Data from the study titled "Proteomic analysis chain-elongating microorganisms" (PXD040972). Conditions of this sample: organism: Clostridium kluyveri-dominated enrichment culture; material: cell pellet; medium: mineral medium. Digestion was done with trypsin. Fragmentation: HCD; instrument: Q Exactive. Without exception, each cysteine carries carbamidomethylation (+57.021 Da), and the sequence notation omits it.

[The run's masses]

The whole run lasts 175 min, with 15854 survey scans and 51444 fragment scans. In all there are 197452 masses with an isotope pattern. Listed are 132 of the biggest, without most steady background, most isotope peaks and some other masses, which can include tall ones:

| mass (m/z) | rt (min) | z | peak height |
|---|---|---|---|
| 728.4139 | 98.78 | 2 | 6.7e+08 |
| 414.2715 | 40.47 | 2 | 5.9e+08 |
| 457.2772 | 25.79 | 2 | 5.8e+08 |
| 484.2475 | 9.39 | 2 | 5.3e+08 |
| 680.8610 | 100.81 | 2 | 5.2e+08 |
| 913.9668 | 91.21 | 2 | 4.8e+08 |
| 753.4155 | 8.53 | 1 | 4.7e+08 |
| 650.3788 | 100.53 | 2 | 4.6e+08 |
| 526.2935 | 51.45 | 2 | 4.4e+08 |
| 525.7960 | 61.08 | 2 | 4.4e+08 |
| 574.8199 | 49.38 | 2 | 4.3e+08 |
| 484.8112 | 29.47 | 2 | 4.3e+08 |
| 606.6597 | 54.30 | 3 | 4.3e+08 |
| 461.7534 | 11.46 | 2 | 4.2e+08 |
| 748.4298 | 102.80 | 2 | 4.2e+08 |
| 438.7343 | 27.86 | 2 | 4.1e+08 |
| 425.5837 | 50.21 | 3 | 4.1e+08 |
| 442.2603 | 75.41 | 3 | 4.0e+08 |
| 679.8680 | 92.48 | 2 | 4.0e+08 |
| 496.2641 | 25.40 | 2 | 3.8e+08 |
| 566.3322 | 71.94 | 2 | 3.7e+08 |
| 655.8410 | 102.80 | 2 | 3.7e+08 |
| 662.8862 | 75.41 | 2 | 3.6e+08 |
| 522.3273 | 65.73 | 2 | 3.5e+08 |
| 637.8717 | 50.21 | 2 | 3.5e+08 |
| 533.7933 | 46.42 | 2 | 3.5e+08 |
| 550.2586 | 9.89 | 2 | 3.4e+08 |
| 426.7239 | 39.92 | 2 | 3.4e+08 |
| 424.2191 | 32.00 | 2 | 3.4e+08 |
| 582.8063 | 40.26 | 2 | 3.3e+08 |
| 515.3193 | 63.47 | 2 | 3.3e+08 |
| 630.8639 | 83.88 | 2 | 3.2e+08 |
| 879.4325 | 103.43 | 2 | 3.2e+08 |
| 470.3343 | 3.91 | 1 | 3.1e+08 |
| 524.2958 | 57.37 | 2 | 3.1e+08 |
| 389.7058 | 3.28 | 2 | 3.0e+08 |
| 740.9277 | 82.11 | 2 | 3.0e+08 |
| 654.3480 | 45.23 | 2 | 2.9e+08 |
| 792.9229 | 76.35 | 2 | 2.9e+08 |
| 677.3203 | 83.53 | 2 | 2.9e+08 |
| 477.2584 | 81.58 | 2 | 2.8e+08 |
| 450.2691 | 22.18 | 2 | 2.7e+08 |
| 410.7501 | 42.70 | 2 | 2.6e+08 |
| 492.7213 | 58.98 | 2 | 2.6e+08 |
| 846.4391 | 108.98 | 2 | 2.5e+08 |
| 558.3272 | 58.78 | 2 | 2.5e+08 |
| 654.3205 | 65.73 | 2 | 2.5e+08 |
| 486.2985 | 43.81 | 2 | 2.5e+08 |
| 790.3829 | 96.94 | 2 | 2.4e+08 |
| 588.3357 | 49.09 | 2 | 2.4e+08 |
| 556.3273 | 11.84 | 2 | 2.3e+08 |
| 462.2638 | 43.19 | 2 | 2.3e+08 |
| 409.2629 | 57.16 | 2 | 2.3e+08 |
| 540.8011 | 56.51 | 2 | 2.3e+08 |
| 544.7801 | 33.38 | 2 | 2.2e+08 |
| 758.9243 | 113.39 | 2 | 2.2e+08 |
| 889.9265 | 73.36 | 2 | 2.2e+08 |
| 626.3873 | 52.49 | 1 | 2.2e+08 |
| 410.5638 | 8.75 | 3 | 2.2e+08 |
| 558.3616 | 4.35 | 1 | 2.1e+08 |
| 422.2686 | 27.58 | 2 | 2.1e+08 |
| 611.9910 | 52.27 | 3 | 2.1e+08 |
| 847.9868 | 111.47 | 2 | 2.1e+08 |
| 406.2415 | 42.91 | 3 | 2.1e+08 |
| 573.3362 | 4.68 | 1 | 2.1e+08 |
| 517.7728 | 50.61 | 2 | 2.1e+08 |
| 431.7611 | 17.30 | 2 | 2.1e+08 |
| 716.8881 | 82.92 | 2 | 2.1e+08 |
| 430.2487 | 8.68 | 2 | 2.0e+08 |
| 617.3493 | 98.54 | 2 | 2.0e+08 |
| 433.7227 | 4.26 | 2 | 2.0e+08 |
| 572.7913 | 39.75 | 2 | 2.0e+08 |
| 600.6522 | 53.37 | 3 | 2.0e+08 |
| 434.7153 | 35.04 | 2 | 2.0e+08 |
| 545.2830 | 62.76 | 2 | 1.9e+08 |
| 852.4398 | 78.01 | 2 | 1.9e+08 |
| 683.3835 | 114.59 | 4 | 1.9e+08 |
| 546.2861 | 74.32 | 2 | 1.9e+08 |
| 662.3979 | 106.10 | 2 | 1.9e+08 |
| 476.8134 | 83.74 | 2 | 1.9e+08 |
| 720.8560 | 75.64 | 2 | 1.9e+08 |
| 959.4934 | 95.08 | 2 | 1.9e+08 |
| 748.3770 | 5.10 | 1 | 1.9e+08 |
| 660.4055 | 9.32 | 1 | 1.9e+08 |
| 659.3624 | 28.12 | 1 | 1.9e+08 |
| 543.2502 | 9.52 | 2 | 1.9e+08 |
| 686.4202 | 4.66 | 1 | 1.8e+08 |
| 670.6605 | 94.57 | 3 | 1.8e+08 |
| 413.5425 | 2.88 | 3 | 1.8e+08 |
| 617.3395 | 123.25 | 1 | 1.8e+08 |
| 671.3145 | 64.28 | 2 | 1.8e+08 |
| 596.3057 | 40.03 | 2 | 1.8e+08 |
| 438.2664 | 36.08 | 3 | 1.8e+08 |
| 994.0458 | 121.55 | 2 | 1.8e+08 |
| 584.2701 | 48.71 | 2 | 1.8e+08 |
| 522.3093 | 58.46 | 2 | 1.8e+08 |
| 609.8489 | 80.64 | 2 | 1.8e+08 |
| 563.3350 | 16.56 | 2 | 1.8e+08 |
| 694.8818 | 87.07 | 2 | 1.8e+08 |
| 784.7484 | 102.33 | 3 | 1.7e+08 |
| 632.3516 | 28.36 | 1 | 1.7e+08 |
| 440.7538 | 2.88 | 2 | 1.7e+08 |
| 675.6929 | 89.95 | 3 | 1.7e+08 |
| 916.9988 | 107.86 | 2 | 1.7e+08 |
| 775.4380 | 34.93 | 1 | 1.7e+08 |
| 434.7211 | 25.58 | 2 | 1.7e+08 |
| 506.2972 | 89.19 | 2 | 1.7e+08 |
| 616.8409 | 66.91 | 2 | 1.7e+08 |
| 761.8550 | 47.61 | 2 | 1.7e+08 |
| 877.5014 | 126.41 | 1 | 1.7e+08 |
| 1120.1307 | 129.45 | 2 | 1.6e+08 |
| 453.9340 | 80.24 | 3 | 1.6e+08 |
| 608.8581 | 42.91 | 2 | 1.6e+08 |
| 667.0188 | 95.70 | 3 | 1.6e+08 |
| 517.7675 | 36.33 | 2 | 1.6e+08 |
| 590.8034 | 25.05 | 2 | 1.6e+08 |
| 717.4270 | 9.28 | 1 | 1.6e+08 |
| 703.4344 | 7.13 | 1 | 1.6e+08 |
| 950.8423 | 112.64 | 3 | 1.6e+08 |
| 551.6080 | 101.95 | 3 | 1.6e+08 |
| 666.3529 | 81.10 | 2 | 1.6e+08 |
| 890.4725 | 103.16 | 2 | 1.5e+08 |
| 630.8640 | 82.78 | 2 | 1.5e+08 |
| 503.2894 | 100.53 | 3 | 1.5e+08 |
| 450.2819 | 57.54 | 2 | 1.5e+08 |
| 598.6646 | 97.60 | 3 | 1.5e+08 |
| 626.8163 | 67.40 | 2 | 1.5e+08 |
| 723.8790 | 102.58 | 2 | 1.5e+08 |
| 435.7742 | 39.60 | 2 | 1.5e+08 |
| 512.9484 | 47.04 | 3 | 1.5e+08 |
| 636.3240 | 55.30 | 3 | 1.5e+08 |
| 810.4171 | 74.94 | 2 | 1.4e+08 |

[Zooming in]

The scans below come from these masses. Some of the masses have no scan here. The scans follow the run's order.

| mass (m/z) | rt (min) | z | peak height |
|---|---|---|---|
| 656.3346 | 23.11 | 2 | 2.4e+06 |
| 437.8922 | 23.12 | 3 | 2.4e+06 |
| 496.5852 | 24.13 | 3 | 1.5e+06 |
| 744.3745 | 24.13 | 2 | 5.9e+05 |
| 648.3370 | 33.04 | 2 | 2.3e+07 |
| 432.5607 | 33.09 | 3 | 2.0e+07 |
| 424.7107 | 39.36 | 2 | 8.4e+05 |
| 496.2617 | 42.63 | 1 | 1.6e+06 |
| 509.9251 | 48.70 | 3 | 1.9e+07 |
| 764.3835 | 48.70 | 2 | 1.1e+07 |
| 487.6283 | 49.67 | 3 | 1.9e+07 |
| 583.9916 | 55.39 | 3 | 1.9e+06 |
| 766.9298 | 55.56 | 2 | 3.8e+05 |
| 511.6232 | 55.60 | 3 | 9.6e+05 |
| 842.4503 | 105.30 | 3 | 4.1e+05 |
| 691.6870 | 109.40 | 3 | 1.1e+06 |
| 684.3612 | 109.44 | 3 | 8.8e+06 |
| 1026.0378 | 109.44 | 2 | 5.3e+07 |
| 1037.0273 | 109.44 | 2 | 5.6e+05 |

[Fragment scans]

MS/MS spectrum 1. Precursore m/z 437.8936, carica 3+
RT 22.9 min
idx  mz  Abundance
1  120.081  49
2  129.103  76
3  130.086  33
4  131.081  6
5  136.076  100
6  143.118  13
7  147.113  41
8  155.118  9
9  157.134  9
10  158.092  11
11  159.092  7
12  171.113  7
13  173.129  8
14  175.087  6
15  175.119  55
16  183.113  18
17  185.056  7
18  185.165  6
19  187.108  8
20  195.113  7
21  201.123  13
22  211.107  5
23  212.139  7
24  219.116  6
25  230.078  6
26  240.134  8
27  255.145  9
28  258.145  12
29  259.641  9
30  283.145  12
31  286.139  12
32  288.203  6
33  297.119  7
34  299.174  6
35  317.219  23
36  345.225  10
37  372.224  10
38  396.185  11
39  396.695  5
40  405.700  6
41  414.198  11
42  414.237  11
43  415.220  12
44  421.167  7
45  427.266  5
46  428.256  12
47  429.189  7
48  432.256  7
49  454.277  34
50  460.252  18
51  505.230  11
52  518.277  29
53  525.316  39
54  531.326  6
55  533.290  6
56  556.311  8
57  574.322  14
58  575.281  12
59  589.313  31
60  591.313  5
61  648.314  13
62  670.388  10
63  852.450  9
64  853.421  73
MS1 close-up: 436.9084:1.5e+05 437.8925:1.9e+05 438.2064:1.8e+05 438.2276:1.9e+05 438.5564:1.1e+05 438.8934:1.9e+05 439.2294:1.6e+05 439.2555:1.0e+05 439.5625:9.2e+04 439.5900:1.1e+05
Assignment: KM[Oxidation]VEAYEQGLK (fairly high, 90%)
Fragment matches: y1-H2O at 129.103, y1-NH3 at 130.086, immonium Y at 136.076, y1 at 147.113, b2-CH4SO at 212.139, internal QGL at 299.174, y3 at 317.219, y4-H2O at 427.266, y4-NH3 at 428.256, y5-H2O at 556.311, y5 at 574.322, b5 at 575.281

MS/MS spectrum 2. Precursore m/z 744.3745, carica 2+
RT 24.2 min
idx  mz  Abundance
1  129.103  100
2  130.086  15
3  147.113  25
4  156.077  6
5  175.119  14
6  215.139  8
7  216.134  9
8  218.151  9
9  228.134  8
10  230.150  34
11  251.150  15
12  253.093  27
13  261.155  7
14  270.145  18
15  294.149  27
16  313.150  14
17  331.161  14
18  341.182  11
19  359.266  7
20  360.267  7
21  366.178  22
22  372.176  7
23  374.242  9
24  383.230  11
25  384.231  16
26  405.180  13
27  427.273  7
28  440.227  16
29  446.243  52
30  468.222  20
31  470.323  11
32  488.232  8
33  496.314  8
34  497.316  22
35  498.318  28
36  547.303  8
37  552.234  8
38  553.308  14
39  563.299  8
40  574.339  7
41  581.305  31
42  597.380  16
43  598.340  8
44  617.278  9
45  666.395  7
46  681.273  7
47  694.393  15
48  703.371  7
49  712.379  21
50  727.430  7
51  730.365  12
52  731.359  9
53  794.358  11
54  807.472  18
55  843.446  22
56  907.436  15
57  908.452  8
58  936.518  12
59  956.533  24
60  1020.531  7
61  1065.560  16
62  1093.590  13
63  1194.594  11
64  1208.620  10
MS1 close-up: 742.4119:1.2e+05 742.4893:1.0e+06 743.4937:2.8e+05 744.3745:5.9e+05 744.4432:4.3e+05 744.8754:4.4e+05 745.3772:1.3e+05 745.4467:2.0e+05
Assignment: SKDHLLLEEEM[Oxidation]K (high, 99%)
Fragment matches: y1-H2O at 129.103, y1-NH3 at 130.086, y1 at 147.113, b2 at 216.134, y2-CH4SO at 230.150, y2 at 294.149, b3-H2O at 313.150, b3 at 331.161, internal DHL at 366.178, internal LEE at 372.176, y3-H2O at 405.180, a4 at 440.227, b4 at 468.222, y4-CH4SO at 488.232, y4 at 552.234, a5 at 553.308, b5-H2O at 563.299, b5 at 581.305, y5-CH4SO at 617.278, a6 at 666.395, y5 at 681.273, b6 at 694.393, p-CH4SO²⁺ at 712.379, y6-CH4SO at 730.365, y6 at 794.358, b7 at 807.472, y7-CH4SO at 843.446, y7 at 907.436, b8 at 936.518, y8-CH4SO at 956.533, y8 at 1020.531, b9 at 1065.560, y9-CH4SO at 1093.590, b10 at 1194.594, y10-CH4SO at 1208.620

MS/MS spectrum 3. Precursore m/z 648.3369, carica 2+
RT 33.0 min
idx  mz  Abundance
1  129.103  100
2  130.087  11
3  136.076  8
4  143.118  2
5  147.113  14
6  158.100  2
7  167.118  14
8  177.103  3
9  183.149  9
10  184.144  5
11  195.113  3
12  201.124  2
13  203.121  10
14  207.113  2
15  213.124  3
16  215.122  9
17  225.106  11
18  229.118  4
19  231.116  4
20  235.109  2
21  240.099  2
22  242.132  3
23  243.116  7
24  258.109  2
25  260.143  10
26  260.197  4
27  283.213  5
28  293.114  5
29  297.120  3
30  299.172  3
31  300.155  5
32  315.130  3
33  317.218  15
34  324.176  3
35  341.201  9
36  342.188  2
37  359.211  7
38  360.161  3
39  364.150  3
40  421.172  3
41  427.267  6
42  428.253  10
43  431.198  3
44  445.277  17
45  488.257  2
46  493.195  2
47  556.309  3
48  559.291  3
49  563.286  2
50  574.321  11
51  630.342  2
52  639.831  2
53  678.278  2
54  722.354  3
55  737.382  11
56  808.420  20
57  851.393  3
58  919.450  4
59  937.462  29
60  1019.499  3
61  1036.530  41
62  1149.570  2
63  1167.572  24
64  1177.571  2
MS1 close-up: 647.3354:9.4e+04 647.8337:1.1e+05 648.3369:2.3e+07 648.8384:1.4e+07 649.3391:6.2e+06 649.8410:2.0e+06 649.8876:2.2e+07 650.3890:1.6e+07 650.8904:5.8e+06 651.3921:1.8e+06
Against scan 1, the neutral mass is about 16.00 Da lighter. The peaks in common include scan 1's y1, y3 and y5. Moved by the same mass: that scan's b5 to 559.291.
Assignment: KMVEAYEQGLK (high, 99%)
Fragment matches: y1-H2O at 129.103, y1-NH3 at 130.087, immonium Y at 136.076, y1 at 147.113, internal VE-CO at 201.124, internal MV-CO at 203.121, internal AY-CO at 207.113, internal VE at 229.118, internal MV at 231.116, internal AY at 235.109, internal EQ-H2O at 240.099, b2-H2O at 242.132, b2-NH3 at 243.116, internal EQ at 258.109, b2 at 260.143, y2 at 260.197, internal YE at 293.114, internal EQG-H2O at 297.120, internal QGL at 299.172, internal VEA at 300.155, internal EQG at 315.130, y3 at 317.218, b3-H2O at 341.201, b3-NH3 at 342.188, b3 at 359.211, internal MVE at 360.161, internal EAY at 364.150, internal YEQ at 421.172, y4-H2O at 427.267, y4-NH3 at 428.253, internal MVEA at 431.198, y4 at 445.277, b4 at 488.257, internal EAYE at 493.195, y5-H2O at 556.309, b5 at 559.291, y5 at 574.321, b6 at 722.354, y6 at 737.382, y7 at 808.420, b7 at 851.393, y8-H2O at 919.450, y8 at 937.462, y9-NH3 at 1019.499, y9 at 1036.530, b10 at 1149.570, y10 at 1167.572

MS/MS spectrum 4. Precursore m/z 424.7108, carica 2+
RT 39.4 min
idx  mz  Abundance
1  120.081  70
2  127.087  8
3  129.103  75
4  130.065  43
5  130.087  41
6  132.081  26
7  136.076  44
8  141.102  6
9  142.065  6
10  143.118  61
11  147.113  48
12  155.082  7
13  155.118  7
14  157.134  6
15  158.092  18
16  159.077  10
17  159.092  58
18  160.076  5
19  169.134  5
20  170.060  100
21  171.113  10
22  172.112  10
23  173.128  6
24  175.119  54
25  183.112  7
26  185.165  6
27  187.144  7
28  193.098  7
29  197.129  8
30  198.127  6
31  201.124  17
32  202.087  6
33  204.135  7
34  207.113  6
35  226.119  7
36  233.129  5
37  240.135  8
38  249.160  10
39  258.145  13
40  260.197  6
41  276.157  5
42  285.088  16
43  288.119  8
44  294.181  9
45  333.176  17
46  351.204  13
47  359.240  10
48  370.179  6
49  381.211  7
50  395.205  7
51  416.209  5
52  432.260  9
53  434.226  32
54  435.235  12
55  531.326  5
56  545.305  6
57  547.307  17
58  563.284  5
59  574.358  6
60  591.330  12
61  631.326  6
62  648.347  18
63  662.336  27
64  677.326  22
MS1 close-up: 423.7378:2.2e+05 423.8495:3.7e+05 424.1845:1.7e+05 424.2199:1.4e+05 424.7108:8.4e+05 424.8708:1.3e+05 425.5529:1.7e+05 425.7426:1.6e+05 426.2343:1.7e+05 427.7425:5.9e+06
Assignment: WDITGEK (high, 99%)
Fragment matches: y1-H2O at 129.103, y1-NH3 at 130.087, y1 at 147.113, immonium W at 159.092, y2-H2O at 258.145, y2 at 276.157, internal TGE at 288.119, y3 at 333.176, y4-H2O at 416.209, y4 at 434.226, y5 at 547.307, y6 at 662.336

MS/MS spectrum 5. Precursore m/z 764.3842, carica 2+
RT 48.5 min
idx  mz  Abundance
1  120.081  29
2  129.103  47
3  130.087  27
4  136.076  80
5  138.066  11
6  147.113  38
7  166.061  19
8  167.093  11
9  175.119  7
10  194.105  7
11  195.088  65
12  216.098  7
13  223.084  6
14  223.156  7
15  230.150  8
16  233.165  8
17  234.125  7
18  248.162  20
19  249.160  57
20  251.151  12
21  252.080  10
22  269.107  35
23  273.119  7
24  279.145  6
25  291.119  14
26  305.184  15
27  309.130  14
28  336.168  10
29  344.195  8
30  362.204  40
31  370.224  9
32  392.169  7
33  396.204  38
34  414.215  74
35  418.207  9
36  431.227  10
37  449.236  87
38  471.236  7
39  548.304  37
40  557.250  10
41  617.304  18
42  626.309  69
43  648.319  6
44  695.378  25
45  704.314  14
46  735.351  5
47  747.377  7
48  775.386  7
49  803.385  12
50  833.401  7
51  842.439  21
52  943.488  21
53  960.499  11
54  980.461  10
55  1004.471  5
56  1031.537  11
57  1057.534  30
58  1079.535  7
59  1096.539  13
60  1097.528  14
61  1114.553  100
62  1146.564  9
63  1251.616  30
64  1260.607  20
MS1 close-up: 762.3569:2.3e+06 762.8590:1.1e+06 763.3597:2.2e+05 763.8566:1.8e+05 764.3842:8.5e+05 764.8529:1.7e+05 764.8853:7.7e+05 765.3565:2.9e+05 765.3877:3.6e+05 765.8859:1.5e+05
Assignment: YIHGNTFFVSGGTK (high, 99%)
Fragment matches: immonium F at 120.081, y1-H2O at 129.103, y1-NH3 at 130.087, immonium Y at 136.076, y1 at 147.113, internal HG-CO at 167.093, internal HG at 195.088, internal NT at 216.098, internal IH-CO at 223.156, y2-H2O at 230.150, y2 at 248.162, a2 at 249.160, internal IH at 251.151, internal GNT at 273.119, y3 at 305.184, internal HGN at 309.130, y4-H2O at 344.195, y4 at 362.204, b3-H2O at 396.204, b3 at 414.215, y5-H2O at 431.227, y5 at 449.236, b4 at 471.236, y6 at 548.304, y12-H2O²⁺ at 617.304, y12²⁺ at 626.309, y7 at 695.378, b7 at 833.401, y8 at 842.439, y9 at 943.488, b8 at 980.461, y10 at 1057.534, b9 at 1079.535, y11-H2O at 1096.539, y11-NH3 at 1097.528, y11 at 1114.553, y12 at 1251.616

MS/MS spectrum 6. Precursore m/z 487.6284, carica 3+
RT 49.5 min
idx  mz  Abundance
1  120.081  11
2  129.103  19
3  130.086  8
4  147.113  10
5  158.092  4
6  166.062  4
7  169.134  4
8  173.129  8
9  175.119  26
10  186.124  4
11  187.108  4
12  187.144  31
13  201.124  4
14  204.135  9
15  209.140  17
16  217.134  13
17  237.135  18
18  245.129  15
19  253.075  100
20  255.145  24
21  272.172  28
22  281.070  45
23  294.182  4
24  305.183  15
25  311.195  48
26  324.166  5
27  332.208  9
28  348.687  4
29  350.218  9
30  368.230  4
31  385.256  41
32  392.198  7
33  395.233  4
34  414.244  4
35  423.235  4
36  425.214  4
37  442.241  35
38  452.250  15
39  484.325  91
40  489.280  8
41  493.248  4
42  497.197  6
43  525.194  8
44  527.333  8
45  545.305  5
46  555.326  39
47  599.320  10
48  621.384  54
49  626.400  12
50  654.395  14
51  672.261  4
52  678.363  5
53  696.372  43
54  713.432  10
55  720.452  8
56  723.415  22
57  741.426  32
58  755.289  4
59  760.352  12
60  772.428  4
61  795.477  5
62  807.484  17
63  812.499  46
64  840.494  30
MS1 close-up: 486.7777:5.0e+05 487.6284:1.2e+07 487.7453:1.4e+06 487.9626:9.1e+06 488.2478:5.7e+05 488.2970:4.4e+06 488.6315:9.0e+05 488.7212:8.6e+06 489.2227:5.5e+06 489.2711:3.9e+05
Assignment: RVGELVSVHVIPR (medium, 70%); alternatively RVGEIVSVHVIPR (very low, 15%); alternatively RVGEVISVHVIPR (very low, 15%)
Fragment matches for the leading candidate: b2-NH3²⁺ at 120.081, y1-NH3 at 158.092, y1 at 175.119, internal VS at 187.108, internal VH-CO at 209.140, internal VH at 237.135, y2-NH3 at 255.145, y2 at 272.172, y5²⁺ at 311.195, internal SVH at 324.166, internal HVI at 350.218, y3-NH3 at 368.230, y3 at 385.256, a4 at 414.244, internal VSVH at 423.235, b4-NH3 at 425.214, b4 at 442.241, y4 at 484.325, b9²⁺ at 489.280, a5 at 527.333, b5 at 555.326, y5 at 621.384, a6 at 626.400, b6 at 654.395, a7 at 713.432, y6 at 720.452, b7-H2O at 723.415, b7 at 741.426, y7 at 807.484, a8 at 812.499, b8 at 840.494

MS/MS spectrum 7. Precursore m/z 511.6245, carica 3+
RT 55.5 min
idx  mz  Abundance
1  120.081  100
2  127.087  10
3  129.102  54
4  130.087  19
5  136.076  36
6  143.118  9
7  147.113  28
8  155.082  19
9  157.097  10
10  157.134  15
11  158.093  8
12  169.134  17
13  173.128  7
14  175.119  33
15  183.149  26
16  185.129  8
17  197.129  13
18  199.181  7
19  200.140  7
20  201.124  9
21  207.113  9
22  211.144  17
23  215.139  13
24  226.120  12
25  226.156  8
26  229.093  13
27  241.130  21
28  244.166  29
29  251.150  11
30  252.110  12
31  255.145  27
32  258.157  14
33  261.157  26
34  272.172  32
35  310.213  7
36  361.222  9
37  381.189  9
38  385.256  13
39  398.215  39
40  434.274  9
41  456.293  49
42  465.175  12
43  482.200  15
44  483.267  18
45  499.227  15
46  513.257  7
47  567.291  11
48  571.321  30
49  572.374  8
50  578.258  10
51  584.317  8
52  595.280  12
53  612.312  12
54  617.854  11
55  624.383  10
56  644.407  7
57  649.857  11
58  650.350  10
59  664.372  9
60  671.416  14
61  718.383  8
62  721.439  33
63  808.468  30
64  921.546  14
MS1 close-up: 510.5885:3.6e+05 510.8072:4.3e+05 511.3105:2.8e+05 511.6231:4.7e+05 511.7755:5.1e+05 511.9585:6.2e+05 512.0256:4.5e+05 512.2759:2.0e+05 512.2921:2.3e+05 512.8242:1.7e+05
Assignment: VGNNNIISPLLHNK (high, 99%)
Fragment matches: a2 at 129.102, y1-NH3 at 130.087, y1 at 147.113, b2 at 157.097, y2 at 261.157, y6²⁺ at 361.222, y3-NH3 at 381.189, y3 at 398.215, b5-NH3 at 482.200, b5 at 499.227, a6 at 584.317, b6-NH3 at 595.280, b6 at 612.312, y5 at 624.383, y6 at 721.439, y7 at 808.468, y8 at 921.546

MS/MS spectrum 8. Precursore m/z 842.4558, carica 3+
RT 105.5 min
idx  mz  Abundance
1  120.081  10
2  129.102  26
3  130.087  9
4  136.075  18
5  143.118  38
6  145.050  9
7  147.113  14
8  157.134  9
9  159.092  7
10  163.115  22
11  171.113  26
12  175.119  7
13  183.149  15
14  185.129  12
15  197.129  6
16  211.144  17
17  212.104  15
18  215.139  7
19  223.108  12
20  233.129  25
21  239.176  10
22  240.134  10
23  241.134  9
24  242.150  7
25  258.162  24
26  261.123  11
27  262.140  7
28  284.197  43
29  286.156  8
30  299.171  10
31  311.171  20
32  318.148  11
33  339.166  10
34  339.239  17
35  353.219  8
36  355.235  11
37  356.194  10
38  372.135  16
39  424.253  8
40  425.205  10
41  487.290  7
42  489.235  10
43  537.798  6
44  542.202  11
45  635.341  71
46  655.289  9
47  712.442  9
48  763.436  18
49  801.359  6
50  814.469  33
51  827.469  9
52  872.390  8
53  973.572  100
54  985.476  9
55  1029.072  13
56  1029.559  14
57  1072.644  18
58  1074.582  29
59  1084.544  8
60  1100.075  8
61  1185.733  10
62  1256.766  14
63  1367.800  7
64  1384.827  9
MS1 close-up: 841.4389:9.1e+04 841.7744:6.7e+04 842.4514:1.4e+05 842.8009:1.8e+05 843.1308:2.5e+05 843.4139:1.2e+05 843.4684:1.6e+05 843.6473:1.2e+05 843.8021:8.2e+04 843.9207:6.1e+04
Assignment: GIIANPNCSTIQALVPIKPLYDK (fairly high, 90%)
Fragment matches: y1-H2O at 129.102, y1-NH3 at 130.087, immonium Y at 136.075, a2 at 143.118, y1 at 147.113, internal IA-CO at 157.134, b2 at 171.113, internal PI-CO at 183.149, internal IA at 185.129, internal VP at 197.129, internal PI at 211.144, internal NP at 212.104, internal TI at 215.139, internal IQ at 242.150, y2 at 262.140, b3 at 284.197, internal IAN at 299.171, internal PIK at 339.239, b4 at 355.235, internal PNC at 372.135, y3 at 425.205, y8²⁺ at 487.290, internal PLYD at 489.235, y5 at 635.341, internal PIKPLY at 712.442, y6 at 763.436, y8 at 973.572, y18²⁺ at 1029.072, y9 at 1072.644, y10 at 1185.733, y11 at 1256.766, y12-NH3 at 1367.800, y12 at 1384.827

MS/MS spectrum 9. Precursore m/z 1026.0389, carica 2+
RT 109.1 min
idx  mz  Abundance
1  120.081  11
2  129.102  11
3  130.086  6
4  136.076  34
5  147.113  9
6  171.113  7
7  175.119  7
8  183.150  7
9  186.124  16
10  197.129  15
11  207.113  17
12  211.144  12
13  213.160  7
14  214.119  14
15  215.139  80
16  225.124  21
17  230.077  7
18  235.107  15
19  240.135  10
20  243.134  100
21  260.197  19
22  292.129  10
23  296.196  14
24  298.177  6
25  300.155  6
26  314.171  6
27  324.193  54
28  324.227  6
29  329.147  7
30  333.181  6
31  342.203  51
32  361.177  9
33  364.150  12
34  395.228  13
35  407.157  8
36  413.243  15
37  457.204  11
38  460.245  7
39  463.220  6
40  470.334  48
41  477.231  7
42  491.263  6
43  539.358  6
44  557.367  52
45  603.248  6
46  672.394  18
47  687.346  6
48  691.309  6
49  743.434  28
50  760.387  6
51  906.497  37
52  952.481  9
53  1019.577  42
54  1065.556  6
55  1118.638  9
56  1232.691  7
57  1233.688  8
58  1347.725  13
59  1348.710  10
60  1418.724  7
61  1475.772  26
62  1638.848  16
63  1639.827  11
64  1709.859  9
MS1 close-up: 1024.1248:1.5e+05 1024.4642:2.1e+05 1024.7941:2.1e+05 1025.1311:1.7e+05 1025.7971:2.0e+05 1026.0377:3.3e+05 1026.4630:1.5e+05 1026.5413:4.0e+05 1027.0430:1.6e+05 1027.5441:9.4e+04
Assignment: ELVAYGADNVLYADSPLLK (high, 99%)
Fragment matches: y1-H2O at 129.102, y1-NH3 at 130.086, immonium Y at 136.076, y1 at 147.113, internal VA at 171.113, internal PL-CO at 183.150, internal NV-CO at 186.124, internal AY-CO at 207.113, internal PL at 211.144, internal LV at 213.160, internal NV at 214.119, a2 at 215.139, b2-H2O at 225.124, internal DN at 230.077, internal AY at 235.107, b2 at 243.134, y2 at 260.197, internal AYG at 292.129, internal SPL at 298.177, b3-H2O at 324.193, internal PLL at 324.227, internal DNV at 329.147, b3 at 342.203, b4-H2O at 395.228, internal YGAD at 407.157, b4 at 413.243, internal LYAD at 463.220, y4 at 470.334, y5-H2O at 539.358, y5 at 557.367, y6 at 672.394, y7 at 743.434, y8 at 906.497, y9 at 1019.577, y10 at 1118.638, y11 at 1232.691, y11 13C at 1233.688, y12 at 1347.725, y14 at 1475.772, y15 at 1638.848, y16 at 1709.859

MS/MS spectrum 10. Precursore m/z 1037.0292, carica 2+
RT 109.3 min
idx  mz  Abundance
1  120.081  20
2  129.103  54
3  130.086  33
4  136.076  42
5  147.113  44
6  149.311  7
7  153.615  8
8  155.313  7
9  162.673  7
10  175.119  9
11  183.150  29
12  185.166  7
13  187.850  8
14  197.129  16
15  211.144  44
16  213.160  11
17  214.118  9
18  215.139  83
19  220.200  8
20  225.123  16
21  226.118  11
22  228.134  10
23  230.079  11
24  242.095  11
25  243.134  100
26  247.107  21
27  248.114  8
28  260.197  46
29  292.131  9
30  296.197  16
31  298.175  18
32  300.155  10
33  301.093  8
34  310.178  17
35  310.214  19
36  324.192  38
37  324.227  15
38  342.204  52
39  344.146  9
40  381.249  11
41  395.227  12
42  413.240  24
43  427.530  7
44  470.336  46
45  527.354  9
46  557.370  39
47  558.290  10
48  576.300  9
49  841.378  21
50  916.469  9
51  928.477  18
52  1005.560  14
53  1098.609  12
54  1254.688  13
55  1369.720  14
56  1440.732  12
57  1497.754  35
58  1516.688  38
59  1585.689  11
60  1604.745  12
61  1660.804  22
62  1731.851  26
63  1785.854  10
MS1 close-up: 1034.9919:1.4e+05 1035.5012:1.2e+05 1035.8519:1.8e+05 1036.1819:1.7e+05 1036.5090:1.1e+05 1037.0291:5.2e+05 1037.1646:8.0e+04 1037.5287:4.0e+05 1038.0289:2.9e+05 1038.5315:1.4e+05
Compared with scan 9, this peptide measures about 21.98 Da heavier. The peaks in common include that scan's b2, b3, b4, y1, y2, y4 and y5. Moved by the same mass: that scan's y8 to 928.477, y11 to 1254.688, y12 to 1369.720, y14 to 1497.754, y15 to 1660.804.
Assignment: ELVAYGADNVLYADSPLLK + a sodium ion in place of a proton (+21.982 Da) (site open) (fairly high, 90%)
Fragment matches: y1-H2O at 129.103, y1-NH3 at 130.086, immonium Y at 136.076, y1 at 147.113, internal PL-CO at 183.150, internal LV-CO at 185.166, internal PL at 211.144, internal LV at 213.160, internal NV at 214.118, a2 at 215.139, b2-H2O at 225.123, internal DN at 230.079, b2 at 243.134, y2 at 260.197, internal AYG at 292.131, internal SPL at 298.175, b3-H2O at 324.192, internal PLL at 324.227, b3 at 342.204, b4-H2O at 395.227, b4 at 413.240, y4 at 470.336, y5 at 557.370, b5-H2O at 558.290, b5 at 576.300, y8 at 928.477, y11 at 1254.688, y12 at 1369.720, y13 at 1440.732, y14 at 1497.754, b14 at 1516.688, b15-H2O at 1585.689, y15 at 1660.804, y16 at 1731.851

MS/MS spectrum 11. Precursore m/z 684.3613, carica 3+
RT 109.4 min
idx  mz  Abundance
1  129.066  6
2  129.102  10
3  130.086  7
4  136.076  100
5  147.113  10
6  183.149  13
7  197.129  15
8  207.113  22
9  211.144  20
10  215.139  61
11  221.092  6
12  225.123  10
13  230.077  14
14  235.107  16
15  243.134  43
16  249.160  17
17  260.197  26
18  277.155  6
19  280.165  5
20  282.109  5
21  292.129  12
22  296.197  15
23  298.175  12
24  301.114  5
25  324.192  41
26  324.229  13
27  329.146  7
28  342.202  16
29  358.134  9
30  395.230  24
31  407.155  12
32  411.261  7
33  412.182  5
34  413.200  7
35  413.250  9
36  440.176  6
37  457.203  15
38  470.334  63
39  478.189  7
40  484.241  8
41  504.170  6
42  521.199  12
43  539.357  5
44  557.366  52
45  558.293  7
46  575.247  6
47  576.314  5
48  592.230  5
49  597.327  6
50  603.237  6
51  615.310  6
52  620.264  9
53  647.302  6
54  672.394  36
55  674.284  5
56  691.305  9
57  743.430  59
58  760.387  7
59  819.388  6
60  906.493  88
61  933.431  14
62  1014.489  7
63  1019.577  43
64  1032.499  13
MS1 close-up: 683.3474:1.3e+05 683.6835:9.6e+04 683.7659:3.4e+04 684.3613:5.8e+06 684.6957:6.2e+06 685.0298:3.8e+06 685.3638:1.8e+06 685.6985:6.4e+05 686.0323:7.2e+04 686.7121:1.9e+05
The same neutral mass as scan 9, in a different charge state and at about the same time. The peaks in common include that scan's y1, y2, y4, y5, y6, y7, y8 and y9.
Assignment: ELVAYGADNVLYADSPLLK (high, 99%)
Fragment matches: internal GA at 129.066, y1-H2O at 129.102, y1-NH3 at 130.086, immonium Y at 136.076, y1 at 147.113, internal PL-CO at 183.149, internal AY-CO at 207.113, internal PL at 211.144, a2 at 215.139, internal YG at 221.092, b2-H2O at 225.123, internal DN at 230.077, internal AY at 235.107, b2 at 243.134, internal LY-CO at 249.160, y2 at 260.197, internal LY at 277.155, internal SPL-H2O at 280.165, internal AYG at 292.129, internal SPL at 298.175, internal ADN at 301.114, b3-H2O at 324.192, internal PLL at 324.229, internal DNV at 329.146, b3 at 342.202, internal GADN at 358.134, b4-H2O at 395.230, internal YGAD at 407.155, internal SPLL at 411.261, internal DSPL at 413.200, y4 at 470.334, y5-H2O at 539.357, y5 at 557.366, b5-H2O at 558.293, b6-H2O at 615.310, y6 at 672.394, y7 at 743.430, b8 at 819.388, y8 at 906.493, b9 at 933.431, b10-H2O at 1014.489, y9 at 1019.577, b10 at 1032.499

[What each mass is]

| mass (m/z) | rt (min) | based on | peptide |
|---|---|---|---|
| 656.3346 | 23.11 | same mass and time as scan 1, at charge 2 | KM[Oxidation]VEAYEQGLK |
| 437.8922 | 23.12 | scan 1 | KM[Oxidation]VEAYEQGLK |
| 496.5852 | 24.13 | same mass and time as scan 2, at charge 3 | SKDHLLLEEEM[Oxidation]K |
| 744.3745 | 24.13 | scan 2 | SKDHLLLEEEM[Oxidation]K |
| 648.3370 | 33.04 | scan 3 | KMVEAYEQGLK |
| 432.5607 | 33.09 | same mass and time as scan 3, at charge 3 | KMVEAYEQGLK |
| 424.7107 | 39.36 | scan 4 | WDITGEK |
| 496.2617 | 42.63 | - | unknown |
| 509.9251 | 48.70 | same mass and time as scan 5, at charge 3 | YIHGNTFFVSGGTK |
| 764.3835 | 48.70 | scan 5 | YIHGNTFFVSGGTK |
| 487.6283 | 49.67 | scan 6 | RVGELVSVHVIPR (I or L uncertain) |
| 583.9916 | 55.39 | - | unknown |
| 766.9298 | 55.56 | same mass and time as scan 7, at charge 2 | VGNNNIISPLLHNK |
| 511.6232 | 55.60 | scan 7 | VGNNNIISPLLHNK |
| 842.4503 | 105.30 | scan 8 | GIIANPNCSTIQALVPIKPLYDK |
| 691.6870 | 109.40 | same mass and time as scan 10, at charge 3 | ELVAYGADNVLYADSPLLK and a sodium ion in place of a proton (+21.982 Da), position not fixed by the fragments |
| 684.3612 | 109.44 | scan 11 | ELVAYGADNVLYADSPLLK |
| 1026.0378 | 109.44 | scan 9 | ELVAYGADNVLYADSPLLK |
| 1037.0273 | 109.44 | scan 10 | ELVAYGADNVLYADSPLLK with a sodium ion in place of a proton (+21.982 Da); the site is not settled |